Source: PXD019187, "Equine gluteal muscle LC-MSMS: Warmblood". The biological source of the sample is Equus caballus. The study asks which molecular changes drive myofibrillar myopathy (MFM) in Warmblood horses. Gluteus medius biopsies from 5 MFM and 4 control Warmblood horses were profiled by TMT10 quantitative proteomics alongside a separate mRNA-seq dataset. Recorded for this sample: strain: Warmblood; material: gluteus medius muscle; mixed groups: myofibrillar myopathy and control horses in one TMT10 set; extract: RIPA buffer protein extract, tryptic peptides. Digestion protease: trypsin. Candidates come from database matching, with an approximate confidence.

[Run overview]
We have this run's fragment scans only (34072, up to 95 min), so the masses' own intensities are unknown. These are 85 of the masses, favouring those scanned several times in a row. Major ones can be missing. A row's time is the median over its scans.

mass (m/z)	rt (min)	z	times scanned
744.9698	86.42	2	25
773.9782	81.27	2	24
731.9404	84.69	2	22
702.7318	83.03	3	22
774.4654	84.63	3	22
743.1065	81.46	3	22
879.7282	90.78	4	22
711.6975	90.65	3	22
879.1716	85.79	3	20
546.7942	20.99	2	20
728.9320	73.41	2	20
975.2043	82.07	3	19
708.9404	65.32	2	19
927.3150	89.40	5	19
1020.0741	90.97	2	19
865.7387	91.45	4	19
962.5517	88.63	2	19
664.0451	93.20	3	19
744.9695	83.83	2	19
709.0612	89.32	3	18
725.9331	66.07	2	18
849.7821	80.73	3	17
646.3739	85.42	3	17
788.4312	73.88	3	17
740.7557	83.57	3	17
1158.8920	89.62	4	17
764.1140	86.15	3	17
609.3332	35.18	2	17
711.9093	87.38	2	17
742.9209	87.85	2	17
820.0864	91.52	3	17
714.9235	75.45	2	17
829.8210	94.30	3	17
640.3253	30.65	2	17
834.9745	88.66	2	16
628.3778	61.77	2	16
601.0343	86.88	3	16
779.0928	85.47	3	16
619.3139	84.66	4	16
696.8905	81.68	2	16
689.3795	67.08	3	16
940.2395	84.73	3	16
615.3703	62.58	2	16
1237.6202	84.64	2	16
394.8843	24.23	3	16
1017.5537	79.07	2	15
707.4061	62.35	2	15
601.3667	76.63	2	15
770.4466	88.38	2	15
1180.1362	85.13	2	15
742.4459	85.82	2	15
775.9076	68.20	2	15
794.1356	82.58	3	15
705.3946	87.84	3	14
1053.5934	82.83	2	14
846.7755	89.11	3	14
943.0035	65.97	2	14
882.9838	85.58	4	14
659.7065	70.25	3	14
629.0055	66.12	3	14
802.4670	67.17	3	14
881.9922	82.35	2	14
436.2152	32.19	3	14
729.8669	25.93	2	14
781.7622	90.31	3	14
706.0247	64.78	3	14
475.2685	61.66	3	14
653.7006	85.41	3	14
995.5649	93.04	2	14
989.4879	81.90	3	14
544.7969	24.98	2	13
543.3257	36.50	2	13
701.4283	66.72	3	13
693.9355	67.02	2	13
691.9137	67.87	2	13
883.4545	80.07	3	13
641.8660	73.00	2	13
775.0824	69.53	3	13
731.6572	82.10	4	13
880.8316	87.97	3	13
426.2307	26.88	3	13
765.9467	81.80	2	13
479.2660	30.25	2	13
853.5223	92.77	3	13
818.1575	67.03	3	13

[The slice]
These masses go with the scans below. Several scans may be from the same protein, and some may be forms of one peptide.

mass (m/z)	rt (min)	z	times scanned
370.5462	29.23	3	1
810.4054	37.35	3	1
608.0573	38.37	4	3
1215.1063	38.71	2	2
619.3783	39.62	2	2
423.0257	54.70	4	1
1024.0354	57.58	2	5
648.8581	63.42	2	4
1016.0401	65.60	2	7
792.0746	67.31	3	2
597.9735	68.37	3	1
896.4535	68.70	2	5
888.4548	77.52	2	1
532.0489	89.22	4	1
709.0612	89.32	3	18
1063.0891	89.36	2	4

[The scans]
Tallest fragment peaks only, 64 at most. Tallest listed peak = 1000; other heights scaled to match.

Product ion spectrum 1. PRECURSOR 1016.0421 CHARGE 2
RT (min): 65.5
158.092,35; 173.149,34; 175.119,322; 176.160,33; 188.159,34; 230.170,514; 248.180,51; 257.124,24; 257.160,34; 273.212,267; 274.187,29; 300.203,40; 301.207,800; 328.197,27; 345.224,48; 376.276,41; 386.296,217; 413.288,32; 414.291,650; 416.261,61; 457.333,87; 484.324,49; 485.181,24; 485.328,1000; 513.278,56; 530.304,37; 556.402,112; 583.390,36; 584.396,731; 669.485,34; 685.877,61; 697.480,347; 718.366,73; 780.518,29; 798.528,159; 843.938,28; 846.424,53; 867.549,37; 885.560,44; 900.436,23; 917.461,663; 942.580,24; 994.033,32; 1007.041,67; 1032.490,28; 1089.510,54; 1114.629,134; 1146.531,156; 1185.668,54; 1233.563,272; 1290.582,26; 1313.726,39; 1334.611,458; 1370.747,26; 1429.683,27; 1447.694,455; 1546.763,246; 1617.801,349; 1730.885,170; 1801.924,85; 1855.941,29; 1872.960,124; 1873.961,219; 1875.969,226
Suggested sequence: [TMT6plex]-AIAVLTSGGDAQGMNAAVR
Match probability: 99%
Could also be: none close
Fragment assignments: 158.092 (y1-NH3), 175.119 (y1), 230.170 (cleaved tag), 257.124 (AQG internal), 257.160 (y2-NH3), 273.212 (a1), 274.187 (y2), 301.207 (b1), 328.197 (y3-NH3), 345.224 (y3), 386.296 (a2), 414.291 (b2), 416.261 (y4), 457.333 (a3), 485.328 (b3), 513.278 (y5-NH3), 530.304 (y5), 556.402 (a4), 584.396 (b4), 669.485 (a5), 697.480 (b5), 718.366 (y7), 780.518 (b6-H2O), 798.528 (b6), 846.424 (y8), 867.549 (b7-H2O), 885.560 (b7), 900.436 (y9-NH3), 917.461 (y9), 942.580 (b8), 1007.041 (precursor-H2O²⁺), 1032.490 (y10), 1089.510 (y11), 1114.629 (b10), 1146.531 (y12), 1185.668 (b11), 1233.563 (y13), 1313.726 (b12), 1334.611 (y14), 1370.747 (b13), 1429.683 (y15-H2O), 1447.694 (y15), 1546.763 (y16), 1617.801 (y17), 1730.885 (y18)

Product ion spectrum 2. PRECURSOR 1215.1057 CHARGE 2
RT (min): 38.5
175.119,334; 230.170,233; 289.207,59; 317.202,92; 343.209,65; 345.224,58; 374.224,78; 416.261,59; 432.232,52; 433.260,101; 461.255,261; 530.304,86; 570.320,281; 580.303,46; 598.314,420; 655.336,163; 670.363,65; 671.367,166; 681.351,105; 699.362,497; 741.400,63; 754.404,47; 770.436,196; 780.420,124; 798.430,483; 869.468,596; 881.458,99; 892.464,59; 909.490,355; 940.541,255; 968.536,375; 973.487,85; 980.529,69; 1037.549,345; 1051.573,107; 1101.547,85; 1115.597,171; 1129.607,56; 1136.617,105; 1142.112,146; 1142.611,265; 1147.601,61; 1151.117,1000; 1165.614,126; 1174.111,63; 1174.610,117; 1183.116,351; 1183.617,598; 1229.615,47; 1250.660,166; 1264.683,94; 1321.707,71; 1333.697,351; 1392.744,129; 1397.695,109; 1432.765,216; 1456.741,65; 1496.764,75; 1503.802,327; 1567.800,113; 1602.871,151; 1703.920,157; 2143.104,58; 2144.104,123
Suggested sequence: [TMT6plex]-SGSHTVAVM[Oxidation]NVGAPAAGM[Oxidation]NAAVR
Match probability: 99%
Could also be: none close
Fragment assignments: 175.119 (y1), 230.170 (cleaved tag), 289.207 (a1), 317.202 (b1), 345.224 (y3), 374.224 (b2), 416.261 (y4), 433.260 (a3), 461.255 (b3), 530.304 (y5), 570.320 (a4), 580.303 (b4-H2O), 598.314 (b4), 670.363 (y7-CH4SO), 671.367 (a5), 681.351 (b5-H2O), 699.362 (b5), 741.400 (y8-CH4SO), 770.436 (a6), 780.420 (b6-H2O), 798.430 (b6), 869.468 (b7), 909.490 (y10-CH4SO), 940.541 (a8), 968.536 (b8), 973.487 (y10), 980.529 (y11-CH4SO), 1037.549 (y12-CH4SO), 1051.573 (b9-CH4SO), 1101.547 (y12), 1136.617 (y13-CH4SO), 1165.614 (b10-CH4SO), 1183.116 (precursor-CH4SO²⁺), 1183.617 (precursor-CH4SO²⁺ isotope), 1229.615 (b10), 1250.660 (y14-CH4SO), 1264.683 (b11-CH4SO), 1321.707 (b12-CH4SO), 1392.744 (b13-CH4SO), 1397.695 (y15-CH4SO), 1456.741 (b13), 1496.764 (y16-CH4SO), 1567.800 (y17-CH4SO)

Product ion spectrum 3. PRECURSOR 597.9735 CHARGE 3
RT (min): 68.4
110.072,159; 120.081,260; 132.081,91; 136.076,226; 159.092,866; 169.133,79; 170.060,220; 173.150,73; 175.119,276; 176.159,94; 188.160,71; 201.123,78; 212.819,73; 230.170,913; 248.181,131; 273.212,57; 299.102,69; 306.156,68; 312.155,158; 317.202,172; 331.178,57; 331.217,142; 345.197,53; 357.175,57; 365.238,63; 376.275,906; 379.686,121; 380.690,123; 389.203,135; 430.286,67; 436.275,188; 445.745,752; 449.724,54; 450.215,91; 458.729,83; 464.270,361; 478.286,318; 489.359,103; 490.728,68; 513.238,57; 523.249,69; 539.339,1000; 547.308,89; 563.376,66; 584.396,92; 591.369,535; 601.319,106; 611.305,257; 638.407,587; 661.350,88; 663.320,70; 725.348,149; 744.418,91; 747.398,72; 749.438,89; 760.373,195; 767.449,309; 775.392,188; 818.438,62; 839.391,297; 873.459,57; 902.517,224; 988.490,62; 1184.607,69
Suggested sequence: [TMT6plex]-SFM[Oxidation]NNWEVYK[TMT6plex]
Match probability: 99%
Could also be: none close
Fragment assignments: 120.081 (imm(F)), 136.076 (imm(Y)), 159.092 (imm(W)), 230.170 (cleaved tag), 317.202 (b1), 376.275 (y1), 436.275 (a2), 464.270 (b2), 539.339 (y2), 547.308 (b3-CH4SO), 611.305 (b3), 638.407 (y3), 661.350 (b4-CH4SO), 725.348 (b4), 749.438 (y4-H2O), 767.449 (y4), 775.392 (b5-CH4SO), 839.391 (b5)

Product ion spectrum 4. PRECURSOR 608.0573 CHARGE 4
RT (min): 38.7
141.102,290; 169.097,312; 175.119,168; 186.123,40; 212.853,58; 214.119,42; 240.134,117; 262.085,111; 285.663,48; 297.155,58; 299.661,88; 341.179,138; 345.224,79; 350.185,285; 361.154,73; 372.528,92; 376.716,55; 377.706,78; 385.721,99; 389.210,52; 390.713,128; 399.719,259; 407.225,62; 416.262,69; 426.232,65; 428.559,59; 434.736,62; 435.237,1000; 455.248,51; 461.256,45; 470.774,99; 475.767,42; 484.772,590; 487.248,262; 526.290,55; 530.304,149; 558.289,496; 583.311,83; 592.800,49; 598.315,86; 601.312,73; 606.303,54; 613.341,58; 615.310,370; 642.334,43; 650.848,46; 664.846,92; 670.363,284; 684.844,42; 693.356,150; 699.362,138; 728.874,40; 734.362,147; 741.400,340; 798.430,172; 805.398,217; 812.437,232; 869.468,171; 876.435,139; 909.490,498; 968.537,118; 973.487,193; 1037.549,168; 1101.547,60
The same neutral mass as scan 2, in a different charge state and at about the same time. Shared peaks include that scan's b7, b8, y1, y3, y4, y5, y10 and y12.
Suggested sequence: [TMT6plex]-SGSHTVAVM[Oxidation]NVGAPAAGM[Oxidation]NAAVR
Match probability: 99%
Could also be: none close
Fragment assignments: 141.102 (AP-CO internal), 169.097 (AP internal), 175.119 (y1), 186.123 (NV-CO internal), 214.119 (NV internal), 240.134 (APA internal), 262.085 (M[Oxidation]N internal), 297.155 (GAPA internal), 299.661 (b4²⁺), 341.179 (b5-H2O²⁺), 345.224 (y3), 350.185 (b5²⁺), 361.154 (VM[Oxidation]N internal), 390.713 (b6-H2O²⁺), 399.719 (b6²⁺), 416.262 (y4), 426.232 (b7-H2O²⁺), 435.237 (b7²⁺), 455.248 (y10-CH4SO²⁺), 461.256 (b3), 475.767 (b8-H2O²⁺), 484.772 (b8²⁺), 487.248 (y10²⁺), 530.304 (y5), 558.289 (b9²⁺), 598.315 (b4), 606.303 (b10-H2O²⁺), 613.341 (y6-CH4SO), 615.310 (b10²⁺), 664.846 (b11²⁺), 670.363 (y7-CH4SO), 684.844 (b12-NH3²⁺), 693.356 (b12²⁺), 699.362 (b5), 728.874 (b13²⁺), 734.362 (y7), 741.400 (y8-CH4SO), 798.430 (b6), 805.398 (y8), 812.437 (y9-CH4SO), 869.468 (b7), 876.435 (y9), 909.490 (y10-CH4SO), 968.537 (b8), 973.487 (y10), 1037.549 (y12-CH4SO), 1101.547 (y12)

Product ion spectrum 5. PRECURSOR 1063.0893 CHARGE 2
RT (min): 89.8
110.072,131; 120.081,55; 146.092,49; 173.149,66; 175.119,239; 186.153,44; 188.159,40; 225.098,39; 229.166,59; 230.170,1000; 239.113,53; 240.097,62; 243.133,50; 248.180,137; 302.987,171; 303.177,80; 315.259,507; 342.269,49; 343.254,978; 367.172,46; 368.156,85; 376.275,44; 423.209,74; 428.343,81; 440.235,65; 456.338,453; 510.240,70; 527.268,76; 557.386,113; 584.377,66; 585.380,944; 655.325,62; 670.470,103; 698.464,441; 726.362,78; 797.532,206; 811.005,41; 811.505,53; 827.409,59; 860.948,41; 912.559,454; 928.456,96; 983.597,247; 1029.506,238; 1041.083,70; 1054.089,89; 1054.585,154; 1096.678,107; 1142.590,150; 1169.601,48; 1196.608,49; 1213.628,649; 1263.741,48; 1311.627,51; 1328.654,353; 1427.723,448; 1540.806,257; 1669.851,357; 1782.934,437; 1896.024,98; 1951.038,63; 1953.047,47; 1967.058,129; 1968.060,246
Suggested sequence: [TMT6plex]-IIEIVDAITTTAQSHQR
Match probability: 99%
Could also be: none close
Fragment assignments: 110.072 (imm(H)), 175.119 (y1), 225.098 (SH internal), 230.170 (cleaved tag), 243.133 (IE internal), 303.177 (y2), 315.259 (a1), 343.254 (b1), 423.209 (y3-NH3), 428.343 (a2), 440.235 (y3), 456.338 (b2), 510.240 (y4-NH3), 527.268 (y4), 557.386 (a3), 585.380 (b3), 655.325 (y5), 670.470 (a4), 698.464 (b4), 726.362 (y6), 797.532 (b5), 827.409 (y7), 912.559 (b6), 928.456 (y8), 983.597 (b7), 1029.506 (y9), 1054.089 (precursor-H2O²⁺), 1054.585 (precursor-NH3²⁺), 1096.678 (b8), 1142.590 (y10), 1196.608 (y11-NH3), 1213.628 (y11), 1311.627 (y12-NH3), 1328.654 (y12), 1427.723 (y13), 1540.806 (y14), 1669.851 (y15), 1782.934 (y16)

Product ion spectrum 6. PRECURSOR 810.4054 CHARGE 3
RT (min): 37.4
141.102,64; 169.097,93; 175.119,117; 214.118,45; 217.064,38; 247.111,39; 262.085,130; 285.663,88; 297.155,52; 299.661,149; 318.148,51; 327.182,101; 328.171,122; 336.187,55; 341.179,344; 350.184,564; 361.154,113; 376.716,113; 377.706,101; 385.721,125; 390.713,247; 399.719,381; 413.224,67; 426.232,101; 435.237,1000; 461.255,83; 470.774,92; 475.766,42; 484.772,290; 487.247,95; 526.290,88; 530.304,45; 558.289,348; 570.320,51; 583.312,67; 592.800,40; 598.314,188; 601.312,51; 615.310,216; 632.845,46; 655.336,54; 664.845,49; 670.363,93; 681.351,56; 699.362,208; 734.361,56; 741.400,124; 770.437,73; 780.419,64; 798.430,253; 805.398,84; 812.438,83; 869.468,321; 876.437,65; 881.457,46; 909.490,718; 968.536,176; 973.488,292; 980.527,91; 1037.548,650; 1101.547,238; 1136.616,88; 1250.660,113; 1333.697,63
The same neutral mass as scan 2, at another charge. Shared peaks include scan 2's b5, b6, b7, b8, y1, y5, y10 and y12.
Suggested sequence: [TMT6plex]-SGSHTVAVM[Oxidation]NVGAPAAGM[Oxidation]NAAVR
Match probability: 99%
Could also be: none close
Fragment assignments: 141.102 (AP-CO internal), 169.097 (AP internal), 175.119 (y1), 214.118 (NV internal), 247.111 (VM[Oxidation] internal), 262.085 (M[Oxidation]N internal), 297.155 (GAPA internal), 299.661 (b4²⁺), 318.148 (AVM[Oxidation] internal), 341.179 (b5-H2O²⁺), 350.184 (b5²⁺), 361.154 (VM[Oxidation]N internal), 390.713 (b6-H2O²⁺), 399.719 (b6²⁺), 426.232 (b7-H2O²⁺), 435.237 (b7²⁺), 461.255 (b3), 475.766 (b8-H2O²⁺), 484.772 (b8²⁺), 487.247 (y10²⁺), 530.304 (y5), 558.289 (b9²⁺), 570.320 (a4), 598.314 (b4), 615.310 (b10²⁺), 664.845 (b11²⁺), 670.363 (y7-CH4SO), 681.351 (b5-H2O), 699.362 (b5), 734.361 (y7), 741.400 (y8-CH4SO), 770.437 (a6), 780.419 (b6-H2O), 798.430 (b6), 805.398 (y8), 812.438 (y9-CH4SO), 869.468 (b7), 876.437 (y9), 909.490 (y10-CH4SO), 968.536 (b8), 973.488 (y10), 980.527 (y11-CH4SO), 1037.548 (y12-CH4SO), 1101.547 (y12), 1136.616 (y13-CH4SO), 1250.660 (y14-CH4SO)

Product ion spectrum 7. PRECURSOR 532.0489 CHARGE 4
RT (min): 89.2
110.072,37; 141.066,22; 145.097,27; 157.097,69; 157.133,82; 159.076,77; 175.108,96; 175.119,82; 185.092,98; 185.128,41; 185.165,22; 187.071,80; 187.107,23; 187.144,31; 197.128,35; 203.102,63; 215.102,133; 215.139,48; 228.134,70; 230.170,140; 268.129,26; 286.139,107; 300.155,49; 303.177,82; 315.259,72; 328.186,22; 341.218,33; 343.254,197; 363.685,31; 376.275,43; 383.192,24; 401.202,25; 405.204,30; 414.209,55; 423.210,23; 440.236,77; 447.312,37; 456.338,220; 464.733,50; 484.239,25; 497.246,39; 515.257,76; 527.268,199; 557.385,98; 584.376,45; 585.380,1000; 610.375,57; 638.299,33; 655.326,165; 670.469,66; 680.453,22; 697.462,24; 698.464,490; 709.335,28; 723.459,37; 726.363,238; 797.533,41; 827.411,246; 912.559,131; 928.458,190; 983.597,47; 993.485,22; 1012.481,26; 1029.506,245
Same neutral mass as scan 5, in a different charge state. Shared peaks include scan 5's y2, y3, y4, y5, y6, y7, y8 and y9.
Suggested sequence: [TMT6plex]-IIEIVDAITTTAQSHQR
Match probability: 99%
Could also be: none close
Fragment assignments: 110.072 (imm(H)), 157.133 (AI-CO internal), 159.076 (DA-CO internal), 175.108 (TT-CO internal), 175.119 (y1), 185.092 (TT-H2O internal), 185.128 (AI internal), 187.071 (DA internal), 187.107 (VD-CO internal), 187.144 (IT-CO internal), 197.128 (IT-H2O internal), 203.102 (TT internal), 215.102 (VD internal), 215.139 (IT internal), 230.170 (cleaved tag), 286.139 (VDA internal), 300.155 (DAI internal), 303.177 (y2), 315.259 (a1), 328.186 (IVD internal), 343.254 (b1), 363.685 (y6²⁺), 401.202 (DAIT internal), 405.204 (y7-H2O²⁺), 414.209 (y7²⁺), 423.210 (y3-NH3), 440.236 (y3), 456.338 (b2), 464.733 (y8²⁺), 515.257 (y9²⁺), 527.268 (y4), 557.385 (a3), 585.380 (b3), 638.299 (y5-NH3), 655.326 (y5), 670.469 (a4), 680.453 (b4-H2O), 698.464 (b4), 709.335 (y6-NH3), 726.363 (y6), 797.533 (b5), 827.411 (y7), 912.559 (b6), 928.458 (y8), 983.597 (b7), 1012.481 (y9-NH3), 1029.506 (y9)

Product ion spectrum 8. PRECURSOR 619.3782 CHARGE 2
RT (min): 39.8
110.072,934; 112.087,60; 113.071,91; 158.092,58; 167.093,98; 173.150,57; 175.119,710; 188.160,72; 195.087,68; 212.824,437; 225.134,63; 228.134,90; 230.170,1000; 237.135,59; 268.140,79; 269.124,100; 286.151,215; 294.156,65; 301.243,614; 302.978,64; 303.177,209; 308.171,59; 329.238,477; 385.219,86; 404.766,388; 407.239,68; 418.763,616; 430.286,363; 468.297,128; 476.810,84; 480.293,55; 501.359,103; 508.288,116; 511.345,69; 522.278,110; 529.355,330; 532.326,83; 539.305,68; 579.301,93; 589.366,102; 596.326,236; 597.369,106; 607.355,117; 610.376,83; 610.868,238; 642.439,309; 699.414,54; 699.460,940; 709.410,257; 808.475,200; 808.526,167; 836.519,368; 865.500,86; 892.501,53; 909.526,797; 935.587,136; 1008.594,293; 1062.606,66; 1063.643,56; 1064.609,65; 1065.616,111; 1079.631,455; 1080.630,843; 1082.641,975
Suggested sequence: [TMT6plex]-VTVLGHVQR
Match probability: 99%
Could also be: none close
Fragment assignments: 110.072 (imm(H)), 112.087 (imm(R-NH3)), 158.092 (y1-NH3), 167.093 (GH-CO internal), 175.119 (y1), 195.087 (GH internal), 228.134 (VQ internal), 230.170 (cleaved tag), 237.135 (HV internal), 286.151 (y2-NH3), 294.156 (GHV internal), 301.243 (a1), 303.177 (y2), 308.171 (LGH internal), 329.238 (b1), 385.219 (y3-NH3), 407.239 (VLGH internal), 418.763 (b6²⁺), 430.286 (b2), 468.297 (b7²⁺), 501.359 (a3), 511.345 (b3-H2O), 522.278 (y4-NH3), 529.355 (b3), 532.326 (b8²⁺), 539.305 (y4), 579.301 (y5-NH3), 596.326 (y5), 610.376 (precursor-H2O²⁺), 610.868 (precursor-NH3²⁺), 642.439 (b4), 699.460 (b5), 709.410 (y6), 808.475 (y7), 808.526 (a6), 836.519 (b6), 892.501 (y8-NH3), 909.526 (y8), 935.587 (b7), 1063.643 (b8)

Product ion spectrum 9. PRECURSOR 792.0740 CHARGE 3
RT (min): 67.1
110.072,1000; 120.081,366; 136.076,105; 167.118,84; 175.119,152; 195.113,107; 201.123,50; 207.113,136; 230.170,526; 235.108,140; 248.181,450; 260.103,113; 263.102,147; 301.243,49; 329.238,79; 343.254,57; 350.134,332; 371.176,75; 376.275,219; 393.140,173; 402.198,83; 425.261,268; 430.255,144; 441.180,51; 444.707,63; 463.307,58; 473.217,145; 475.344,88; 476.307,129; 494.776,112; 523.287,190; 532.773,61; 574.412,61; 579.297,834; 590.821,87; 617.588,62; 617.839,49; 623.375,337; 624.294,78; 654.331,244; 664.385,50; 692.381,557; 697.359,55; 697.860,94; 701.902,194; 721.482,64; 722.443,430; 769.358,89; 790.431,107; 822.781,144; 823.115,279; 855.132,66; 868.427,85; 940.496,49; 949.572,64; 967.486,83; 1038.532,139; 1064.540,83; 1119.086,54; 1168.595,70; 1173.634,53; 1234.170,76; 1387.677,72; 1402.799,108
Suggested sequence: [TMT6plex]-VFFVHEGYQGLVDGGDHIR
Match probability: 99%
Could also be: none close
Fragment assignments: 110.072 (imm(H)), 120.081 (imm(F)), 136.076 (imm(Y)), 175.119 (y1), 230.170 (cleaved tag), 301.243 (a1), 329.238 (b1), 350.134 (EGY internal), 425.261 (y3), 430.255 (b5²⁺), 476.307 (b2), 494.776 (b6²⁺), 523.287 (b7²⁺), 579.297 (y5-H2O), 623.375 (b3), 654.331 (y6), 697.359 (b10²⁺), 722.443 (b4), 769.358 (y7), 868.427 (y8), 1038.532 (y10)

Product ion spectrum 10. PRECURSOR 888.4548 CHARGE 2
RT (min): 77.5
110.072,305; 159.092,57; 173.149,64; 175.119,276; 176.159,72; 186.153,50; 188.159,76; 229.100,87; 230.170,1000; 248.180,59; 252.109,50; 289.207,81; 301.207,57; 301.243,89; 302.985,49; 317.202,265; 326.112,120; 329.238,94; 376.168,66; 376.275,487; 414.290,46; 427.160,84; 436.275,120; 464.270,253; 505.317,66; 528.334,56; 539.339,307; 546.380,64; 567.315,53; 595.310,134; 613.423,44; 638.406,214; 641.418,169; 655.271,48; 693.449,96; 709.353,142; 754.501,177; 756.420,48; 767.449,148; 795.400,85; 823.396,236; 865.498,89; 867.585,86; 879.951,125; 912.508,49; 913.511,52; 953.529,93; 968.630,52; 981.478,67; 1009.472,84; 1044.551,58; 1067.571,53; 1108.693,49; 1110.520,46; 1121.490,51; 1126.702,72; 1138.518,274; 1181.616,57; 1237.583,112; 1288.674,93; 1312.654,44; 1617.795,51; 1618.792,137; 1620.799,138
Relative to scan 3, this peptide measures about 16.00 Da lighter. Shared peaks include that scan's b1, b2, y1, y2, y3 and y4. Moved by the same mass: that scan's b3 to 595.310, b4 to 709.353, b5 to 823.396.
Suggested sequence: [TMT6plex]-SFMNNWEVYK[TMT6plex]
Match probability: 99%
Could also be: none close
Fragment assignments: 159.092 (imm(W)), 230.170 (cleaved tag), 289.207 (a1), 317.202 (b1), 376.275 (y1), 436.275 (a2), 464.270 (b2), 539.339 (y2), 567.315 (a3), 595.310 (b3), 638.406 (y3), 709.353 (b4), 767.449 (y4), 795.400 (a5), 823.396 (b5), 879.951 (precursor-NH3²⁺), 953.529 (y5), 981.478 (a6), 1009.472 (b6), 1067.571 (y6), 1110.520 (a7), 1121.490 (b7-NH3), 1138.518 (b7), 1181.616 (y7), 1237.583 (b8), 1312.654 (y8)

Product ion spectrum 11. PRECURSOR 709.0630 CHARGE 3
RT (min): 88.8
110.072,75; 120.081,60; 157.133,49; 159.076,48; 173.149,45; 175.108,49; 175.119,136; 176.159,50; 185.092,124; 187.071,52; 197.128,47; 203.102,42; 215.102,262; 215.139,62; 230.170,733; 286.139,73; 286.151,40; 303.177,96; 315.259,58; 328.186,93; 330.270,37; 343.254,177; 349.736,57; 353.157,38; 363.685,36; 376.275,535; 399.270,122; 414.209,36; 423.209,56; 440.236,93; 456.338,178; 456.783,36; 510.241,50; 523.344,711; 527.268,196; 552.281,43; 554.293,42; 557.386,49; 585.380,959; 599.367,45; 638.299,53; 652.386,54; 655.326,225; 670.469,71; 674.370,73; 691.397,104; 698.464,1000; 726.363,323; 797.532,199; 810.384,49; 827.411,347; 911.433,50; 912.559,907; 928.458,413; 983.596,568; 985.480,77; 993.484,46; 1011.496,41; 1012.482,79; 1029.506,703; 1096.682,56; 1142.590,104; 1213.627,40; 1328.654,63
The same neutral mass as scan 7, at another charge and at about the same time. Shared peaks include that scan's y4, y5, y6, y6²⁺, y7, y7²⁺, y8 and y9.
Suggested sequence: [TMT6plex]-IIEIVDAITTTAQSHQR
Match probability: 99%
Could also be: none close
Fragment assignments: 110.072 (imm(H)), 159.076 (DA-CO internal), 175.108 (TT-CO internal), 175.119 (y1), 185.092 (TT-H2O internal), 187.071 (DA internal), 197.128 (IT-H2O internal), 203.102 (TT internal), 215.102 (VD internal), 215.139 (IT internal), 230.170 (cleaved tag), 286.139 (VDA internal), 286.151 (y2-NH3), 303.177 (y2), 315.259 (a1), 328.186 (IVD internal), 343.254 (b1), 353.157 (QSH internal), 363.685 (y6²⁺), 414.209 (y7²⁺), 423.209 (y3-NH3), 440.236 (y3), 456.338 (b2), 510.241 (y4-NH3), 527.268 (y4), 557.386 (a3), 585.380 (b3), 638.299 (y5-NH3), 655.326 (y5), 670.469 (a4), 698.464 (b4), 726.363 (y6), 797.532 (b5), 810.384 (y7-NH3), 827.411 (y7), 911.433 (y8-NH3), 912.559 (b6), 928.458 (y8), 983.596 (b7), 1011.496 (y9-H2O), 1012.482 (y9-NH3), 1029.506 (y9), 1096.682 (b8), 1142.590 (y10), 1213.627 (y11), 1328.654 (y12)

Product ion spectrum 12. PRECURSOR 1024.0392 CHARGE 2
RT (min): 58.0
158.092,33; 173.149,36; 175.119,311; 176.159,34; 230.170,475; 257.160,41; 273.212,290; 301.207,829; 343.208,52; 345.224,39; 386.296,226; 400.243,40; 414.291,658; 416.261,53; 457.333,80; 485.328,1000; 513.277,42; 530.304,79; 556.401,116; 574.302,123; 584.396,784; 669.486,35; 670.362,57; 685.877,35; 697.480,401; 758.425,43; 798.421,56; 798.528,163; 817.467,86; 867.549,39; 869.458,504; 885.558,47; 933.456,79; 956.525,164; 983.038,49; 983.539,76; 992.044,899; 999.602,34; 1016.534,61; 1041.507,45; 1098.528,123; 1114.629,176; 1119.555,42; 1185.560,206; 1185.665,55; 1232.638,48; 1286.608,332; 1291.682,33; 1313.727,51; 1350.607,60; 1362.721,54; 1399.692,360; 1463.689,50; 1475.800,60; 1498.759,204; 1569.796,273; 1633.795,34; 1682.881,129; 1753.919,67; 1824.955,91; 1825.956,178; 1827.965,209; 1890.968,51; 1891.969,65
Relative to scan 1, this peptide measures about 15.99 Da heavier. The peaks in common include that scan's b7, b10, b11, b12, y1, y3, y4 and y5. Moved by the same mass: scan 1's y9 to 933.456, y14 to 1350.607, y15 to 1463.689, y17 to 1633.795.
Suggested sequence: [TMT6plex]-AIAVLTSGGDAQGM[Oxidation]NAAVR
Match probability: 99%
Could also be: none close
Fragment assignments: 158.092 (y1-NH3), 175.119 (y1), 230.170 (cleaved tag), 257.160 (y2-NH3), 273.212 (a1), 301.207 (b1), 345.224 (y3), 386.296 (a2), 414.291 (b2), 416.261 (y4), 457.333 (a3), 485.328 (b3), 513.277 (y5-NH3), 530.304 (y5), 556.401 (a4), 584.396 (b4), 669.486 (a5), 670.362 (y7-CH4SO), 697.480 (b5), 798.421 (y8-CH4SO), 798.528 (b6), 867.549 (b7-H2O), 869.458 (y9-CH4SO), 885.558 (b7), 933.456 (y9), 992.044 (precursor-CH4SO²⁺), 999.602 (b9), 1041.507 (y11-CH4SO), 1098.528 (y12-CH4SO), 1114.629 (b10), 1185.560 (y13-CH4SO), 1185.665 (b11), 1286.608 (y14-CH4SO), 1313.727 (b12), 1350.607 (y14), 1399.692 (y15-CH4SO), 1463.689 (y15), 1498.759 (y16-CH4SO), 1569.796 (y17-CH4SO), 1633.795 (y17), 1682.881 (y18-CH4SO)

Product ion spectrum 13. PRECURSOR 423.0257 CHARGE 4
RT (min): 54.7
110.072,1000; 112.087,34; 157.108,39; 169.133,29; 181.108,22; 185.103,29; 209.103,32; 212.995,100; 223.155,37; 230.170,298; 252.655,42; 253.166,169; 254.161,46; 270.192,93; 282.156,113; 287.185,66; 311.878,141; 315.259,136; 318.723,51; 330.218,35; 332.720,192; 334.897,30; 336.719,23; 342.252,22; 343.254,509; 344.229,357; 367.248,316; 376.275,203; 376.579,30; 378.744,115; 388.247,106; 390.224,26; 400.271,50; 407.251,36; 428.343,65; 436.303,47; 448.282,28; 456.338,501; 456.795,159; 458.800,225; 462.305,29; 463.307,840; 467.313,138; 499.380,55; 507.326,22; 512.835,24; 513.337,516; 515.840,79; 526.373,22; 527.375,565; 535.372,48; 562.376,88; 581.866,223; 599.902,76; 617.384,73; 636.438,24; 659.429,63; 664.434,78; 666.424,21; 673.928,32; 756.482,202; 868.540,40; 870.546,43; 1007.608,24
Suggested sequence: [TMT6plex]-LLAHIRPPVSK[TMT6plex]
Match probability: 99%
Could also be: none close
Fragment assignments: 110.072 (imm(H)), 112.087 (imm(R-NH3)), 181.108 (AH-CO internal), 209.103 (AH internal), 223.155 (y2-H2O²⁺), 230.170 (cleaved tag), 254.161 (RP internal), 270.192 (IR internal), 311.878 (b6³⁺), 315.259 (a1), 330.218 (y4²⁺), 332.720 (b4²⁺), 343.254 (b1), 344.229 (b7³⁺), 367.248 (IRP internal), 376.275 (y1), 376.579 (b8³⁺), 378.744 (y5²⁺), 388.247 (y8³⁺), 407.251 (HIR internal), 428.343 (a2), 448.282 (y6-NH3²⁺), 456.338 (b2), 456.795 (y6²⁺), 458.800 (b6-NH3²⁺), 463.307 (y2), 467.313 (b6²⁺), 499.380 (a3), 507.326 (b7-NH3²⁺), 513.337 (y7²⁺), 515.840 (b7²⁺), 527.375 (b3), 562.376 (y3), 581.866 (y8²⁺), 617.384 (y9²⁺), 636.438 (a4), 659.429 (y4), 664.434 (b4), 673.928 (y10²⁺), 756.482 (y5)

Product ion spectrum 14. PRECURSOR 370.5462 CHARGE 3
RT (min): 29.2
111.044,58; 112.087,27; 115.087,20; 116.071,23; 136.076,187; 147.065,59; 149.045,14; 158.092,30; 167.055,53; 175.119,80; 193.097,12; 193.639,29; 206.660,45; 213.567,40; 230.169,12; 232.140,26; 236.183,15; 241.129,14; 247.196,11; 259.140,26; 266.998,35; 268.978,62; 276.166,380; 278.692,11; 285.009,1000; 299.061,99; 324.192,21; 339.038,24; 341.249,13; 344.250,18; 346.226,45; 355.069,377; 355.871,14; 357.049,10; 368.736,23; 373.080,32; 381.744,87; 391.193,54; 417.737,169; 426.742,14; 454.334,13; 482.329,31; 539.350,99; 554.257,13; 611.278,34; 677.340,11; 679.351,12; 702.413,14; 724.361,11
Suggested sequence: [TMT6plex]-RLGYDTR
Match probability: 99%
Could also be: none close
Fragment assignments: 112.087 (imm(R-NH3)), 136.076 (imm(Y)), 158.092 (y1-NH3), 175.119 (y1), 193.639 (b1²⁺), 230.169 (cleaved tag), 259.140 (y2-NH3), 276.166 (y2), 278.692 (b3²⁺), 391.193 (y3), 417.737 (b5²⁺), 482.329 (b2-NH3), 539.350 (b3-NH3), 554.257 (y4), 611.278 (y5), 702.413 (b4-NH3), 724.361 (y6)

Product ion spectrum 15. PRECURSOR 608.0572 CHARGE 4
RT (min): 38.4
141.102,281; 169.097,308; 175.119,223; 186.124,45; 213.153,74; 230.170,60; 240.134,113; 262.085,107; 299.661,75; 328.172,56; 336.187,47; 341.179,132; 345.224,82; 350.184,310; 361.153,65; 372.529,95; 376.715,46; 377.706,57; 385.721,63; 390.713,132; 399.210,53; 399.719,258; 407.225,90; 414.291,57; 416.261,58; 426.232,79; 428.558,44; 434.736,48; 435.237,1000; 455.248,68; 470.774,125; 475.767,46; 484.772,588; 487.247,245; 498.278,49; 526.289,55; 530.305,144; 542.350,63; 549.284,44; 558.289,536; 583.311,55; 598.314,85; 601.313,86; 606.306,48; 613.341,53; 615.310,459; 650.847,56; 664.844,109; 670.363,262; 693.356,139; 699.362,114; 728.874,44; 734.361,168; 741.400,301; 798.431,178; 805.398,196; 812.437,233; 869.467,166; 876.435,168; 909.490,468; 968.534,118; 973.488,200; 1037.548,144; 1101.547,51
The same precursor as scan 4 and at about the same time. Recurring here: scan 4's y4, y5, y7, y8, y9, y10, y10²⁺ and y12.
Suggested sequence: [TMT6plex]-SGSHTVAVM[Oxidation]NVGAPAAGM[Oxidation]NAAVR
Match probability: 99%
Could also be: none close
Fragment assignments: 141.102 (AP-CO internal), 169.097 (AP internal), 175.119 (y1), 230.170 (cleaved tag), 240.134 (APA internal), 262.085 (M[Oxidation]N internal), 299.661 (b4²⁺), 341.179 (b5-H2O²⁺), 345.224 (y3), 350.184 (b5²⁺), 361.153 (VM[Oxidation]N internal), 390.713 (b6-H2O²⁺), 399.719 (b6²⁺), 416.261 (y4), 426.232 (b7-H2O²⁺), 435.237 (b7²⁺), 455.248 (y10-CH4SO²⁺), 475.767 (b8-H2O²⁺), 484.772 (b8²⁺), 487.247 (y10²⁺), 530.305 (y5), 549.284 (b9-H2O²⁺), 558.289 (b9²⁺), 598.314 (b4), 606.306 (b10-H2O²⁺), 613.341 (y6-CH4SO), 615.310 (b10²⁺), 664.844 (b11²⁺), 670.363 (y7-CH4SO), 693.356 (b12²⁺), 699.362 (b5), 728.874 (b13²⁺), 734.361 (y7), 741.400 (y8-CH4SO), 798.431 (b6), 805.398 (y8), 812.437 (y9-CH4SO), 869.467 (b7), 876.435 (y9), 909.490 (y10-CH4SO), 968.534 (b8), 973.488 (y10), 1037.548 (y12-CH4SO), 1101.547 (y12)

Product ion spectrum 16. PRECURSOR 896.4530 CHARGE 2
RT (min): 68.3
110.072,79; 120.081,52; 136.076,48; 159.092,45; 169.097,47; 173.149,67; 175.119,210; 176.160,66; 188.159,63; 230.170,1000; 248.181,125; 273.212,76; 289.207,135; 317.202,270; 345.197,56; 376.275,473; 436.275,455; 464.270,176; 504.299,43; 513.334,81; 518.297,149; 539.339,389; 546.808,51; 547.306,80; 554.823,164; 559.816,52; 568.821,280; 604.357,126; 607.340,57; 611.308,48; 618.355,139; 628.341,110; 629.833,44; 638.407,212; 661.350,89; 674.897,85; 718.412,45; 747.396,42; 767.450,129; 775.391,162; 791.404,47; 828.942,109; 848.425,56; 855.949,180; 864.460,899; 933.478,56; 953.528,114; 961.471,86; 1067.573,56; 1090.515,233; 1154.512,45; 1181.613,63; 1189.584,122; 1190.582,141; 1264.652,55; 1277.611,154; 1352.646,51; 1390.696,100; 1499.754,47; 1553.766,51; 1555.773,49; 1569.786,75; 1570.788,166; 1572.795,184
The same neutral mass as scan 3, in a different charge state and at about the same time. Recurring here: that scan's b1, b2, b3, y1, y2, y3 and y4.
Suggested sequence: [TMT6plex]-SFM[Oxidation]NNWEVYK[TMT6plex]
Match probability: 99%
Could also be: none close
Fragment assignments: 120.081 (imm(F)), 136.076 (imm(Y)), 159.092 (imm(W)), 230.170 (cleaved tag), 289.207 (a1), 317.202 (b1), 376.275 (y1), 436.275 (a2), 464.270 (b2), 539.339 (y2), 547.306 (b3-CH4SO), 611.308 (b3), 638.407 (y3), 661.350 (b4-CH4SO), 767.450 (y4), 775.391 (b5-CH4SO), 864.460 (precursor-CH4SO²⁺), 953.528 (y5), 961.471 (b6-CH4SO), 1067.573 (y6), 1090.515 (b7-CH4SO), 1154.512 (b7), 1181.613 (y7), 1189.584 (b8-CH4SO), 1190.582 (b8-CH4SO isotope), 1264.652 (y8-CH4SO), 1352.646 (b9-CH4SO)

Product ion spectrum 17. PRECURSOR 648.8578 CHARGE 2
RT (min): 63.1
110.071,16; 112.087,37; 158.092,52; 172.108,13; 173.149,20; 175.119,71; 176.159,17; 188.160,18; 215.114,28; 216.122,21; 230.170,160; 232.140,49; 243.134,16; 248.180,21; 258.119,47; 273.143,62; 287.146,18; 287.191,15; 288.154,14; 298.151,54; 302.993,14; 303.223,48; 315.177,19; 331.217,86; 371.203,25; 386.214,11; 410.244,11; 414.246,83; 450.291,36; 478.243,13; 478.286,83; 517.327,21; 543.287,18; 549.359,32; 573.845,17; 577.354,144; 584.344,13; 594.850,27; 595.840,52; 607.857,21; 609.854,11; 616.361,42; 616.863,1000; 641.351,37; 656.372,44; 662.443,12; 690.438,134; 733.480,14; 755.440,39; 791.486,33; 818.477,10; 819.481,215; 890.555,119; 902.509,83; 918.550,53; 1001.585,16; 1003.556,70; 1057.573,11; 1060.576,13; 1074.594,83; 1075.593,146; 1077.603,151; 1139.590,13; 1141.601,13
Suggested sequence: [TMT6plex]-TFVLEVM[Oxidation]GR
Match probability: 99%
Could also be: none close
Fragment assignments: 112.087 (imm(R-NH3)), 158.092 (y1-NH3), 175.119 (y1), 215.114 (y2-NH3), 230.170 (cleaved tag), 232.140 (y2), 303.223 (a1), 315.177 (y3-CH4SO), 331.217 (b1), 414.246 (y4-CH4SO), 450.291 (a2), 478.243 (y4), 478.286 (b2), 543.287 (y5-CH4SO), 549.359 (a3), 577.354 (b3), 616.863 (precursor-CH4SO²⁺), 656.372 (y6-CH4SO), 662.443 (a4), 690.438 (b4), 755.440 (y7-CH4SO), 791.486 (a5), 819.481 (b5), 890.555 (a6), 902.509 (y8-CH4SO), 918.550 (b6), 1001.585 (b7-CH4SO)

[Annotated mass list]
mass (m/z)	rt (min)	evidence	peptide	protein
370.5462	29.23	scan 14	[TMT6plex]-RLGYDTR	PFKM
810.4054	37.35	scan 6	[TMT6plex]-SGSHTVAVM[Oxidation]NVGAPAAGM[Oxidation]NAAVR	PFKM
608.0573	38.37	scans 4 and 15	[TMT6plex]-SGSHTVAVM[Oxidation]NVGAPAAGM[Oxidation]NAAVR	PFKM
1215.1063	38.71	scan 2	[TMT6plex]-SGSHTVAVM[Oxidation]NVGAPAAGM[Oxidation]NAAVR	PFKM
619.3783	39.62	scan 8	[TMT6plex]-VTVLGHVQR	PFKM
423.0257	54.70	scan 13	[TMT6plex]-LLAHIRPPVSK[TMT6plex]	PFKM
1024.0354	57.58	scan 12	[TMT6plex]-AIAVLTSGGDAQGM[Oxidation]NAAVR	PFKM
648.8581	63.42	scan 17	[TMT6plex]-TFVLEVM[Oxidation]GR	PFKM
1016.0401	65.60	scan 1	[TMT6plex]-AIAVLTSGGDAQGMNAAVR	PFKM
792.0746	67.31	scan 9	[TMT6plex]-VFFVHEGYQGLVDGGDHIR	PFKM
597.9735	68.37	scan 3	[TMT6plex]-SFM[Oxidation]NNWEVYK[TMT6plex]	PFKM
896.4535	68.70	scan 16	[TMT6plex]-SFM[Oxidation]NNWEVYK[TMT6plex]	PFKM
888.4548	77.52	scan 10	[TMT6plex]-SFMNNWEVYK[TMT6plex]	PFKM
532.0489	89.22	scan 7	[TMT6plex]-IIEIVDAITTTAQSHQR	PFKM
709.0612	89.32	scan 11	[TMT6plex]-IIEIVDAITTTAQSHQR	PFKM
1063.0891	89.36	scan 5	[TMT6plex]-IIEIVDAITTTAQSHQR	PFKM

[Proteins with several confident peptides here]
- Scans 1, 2, 3, 4, 5, 6, 7, 8, 9, 10, 11, 12, 13, 14, 15, 16 and 17: 9 peptides of ATP-dependent 6-phosphofructokinase, muscle type (PFKM, Q867C9). These scans cover residues 17-35, 48-66, 185-210, 286-301 and 377-420 of its 780 residues.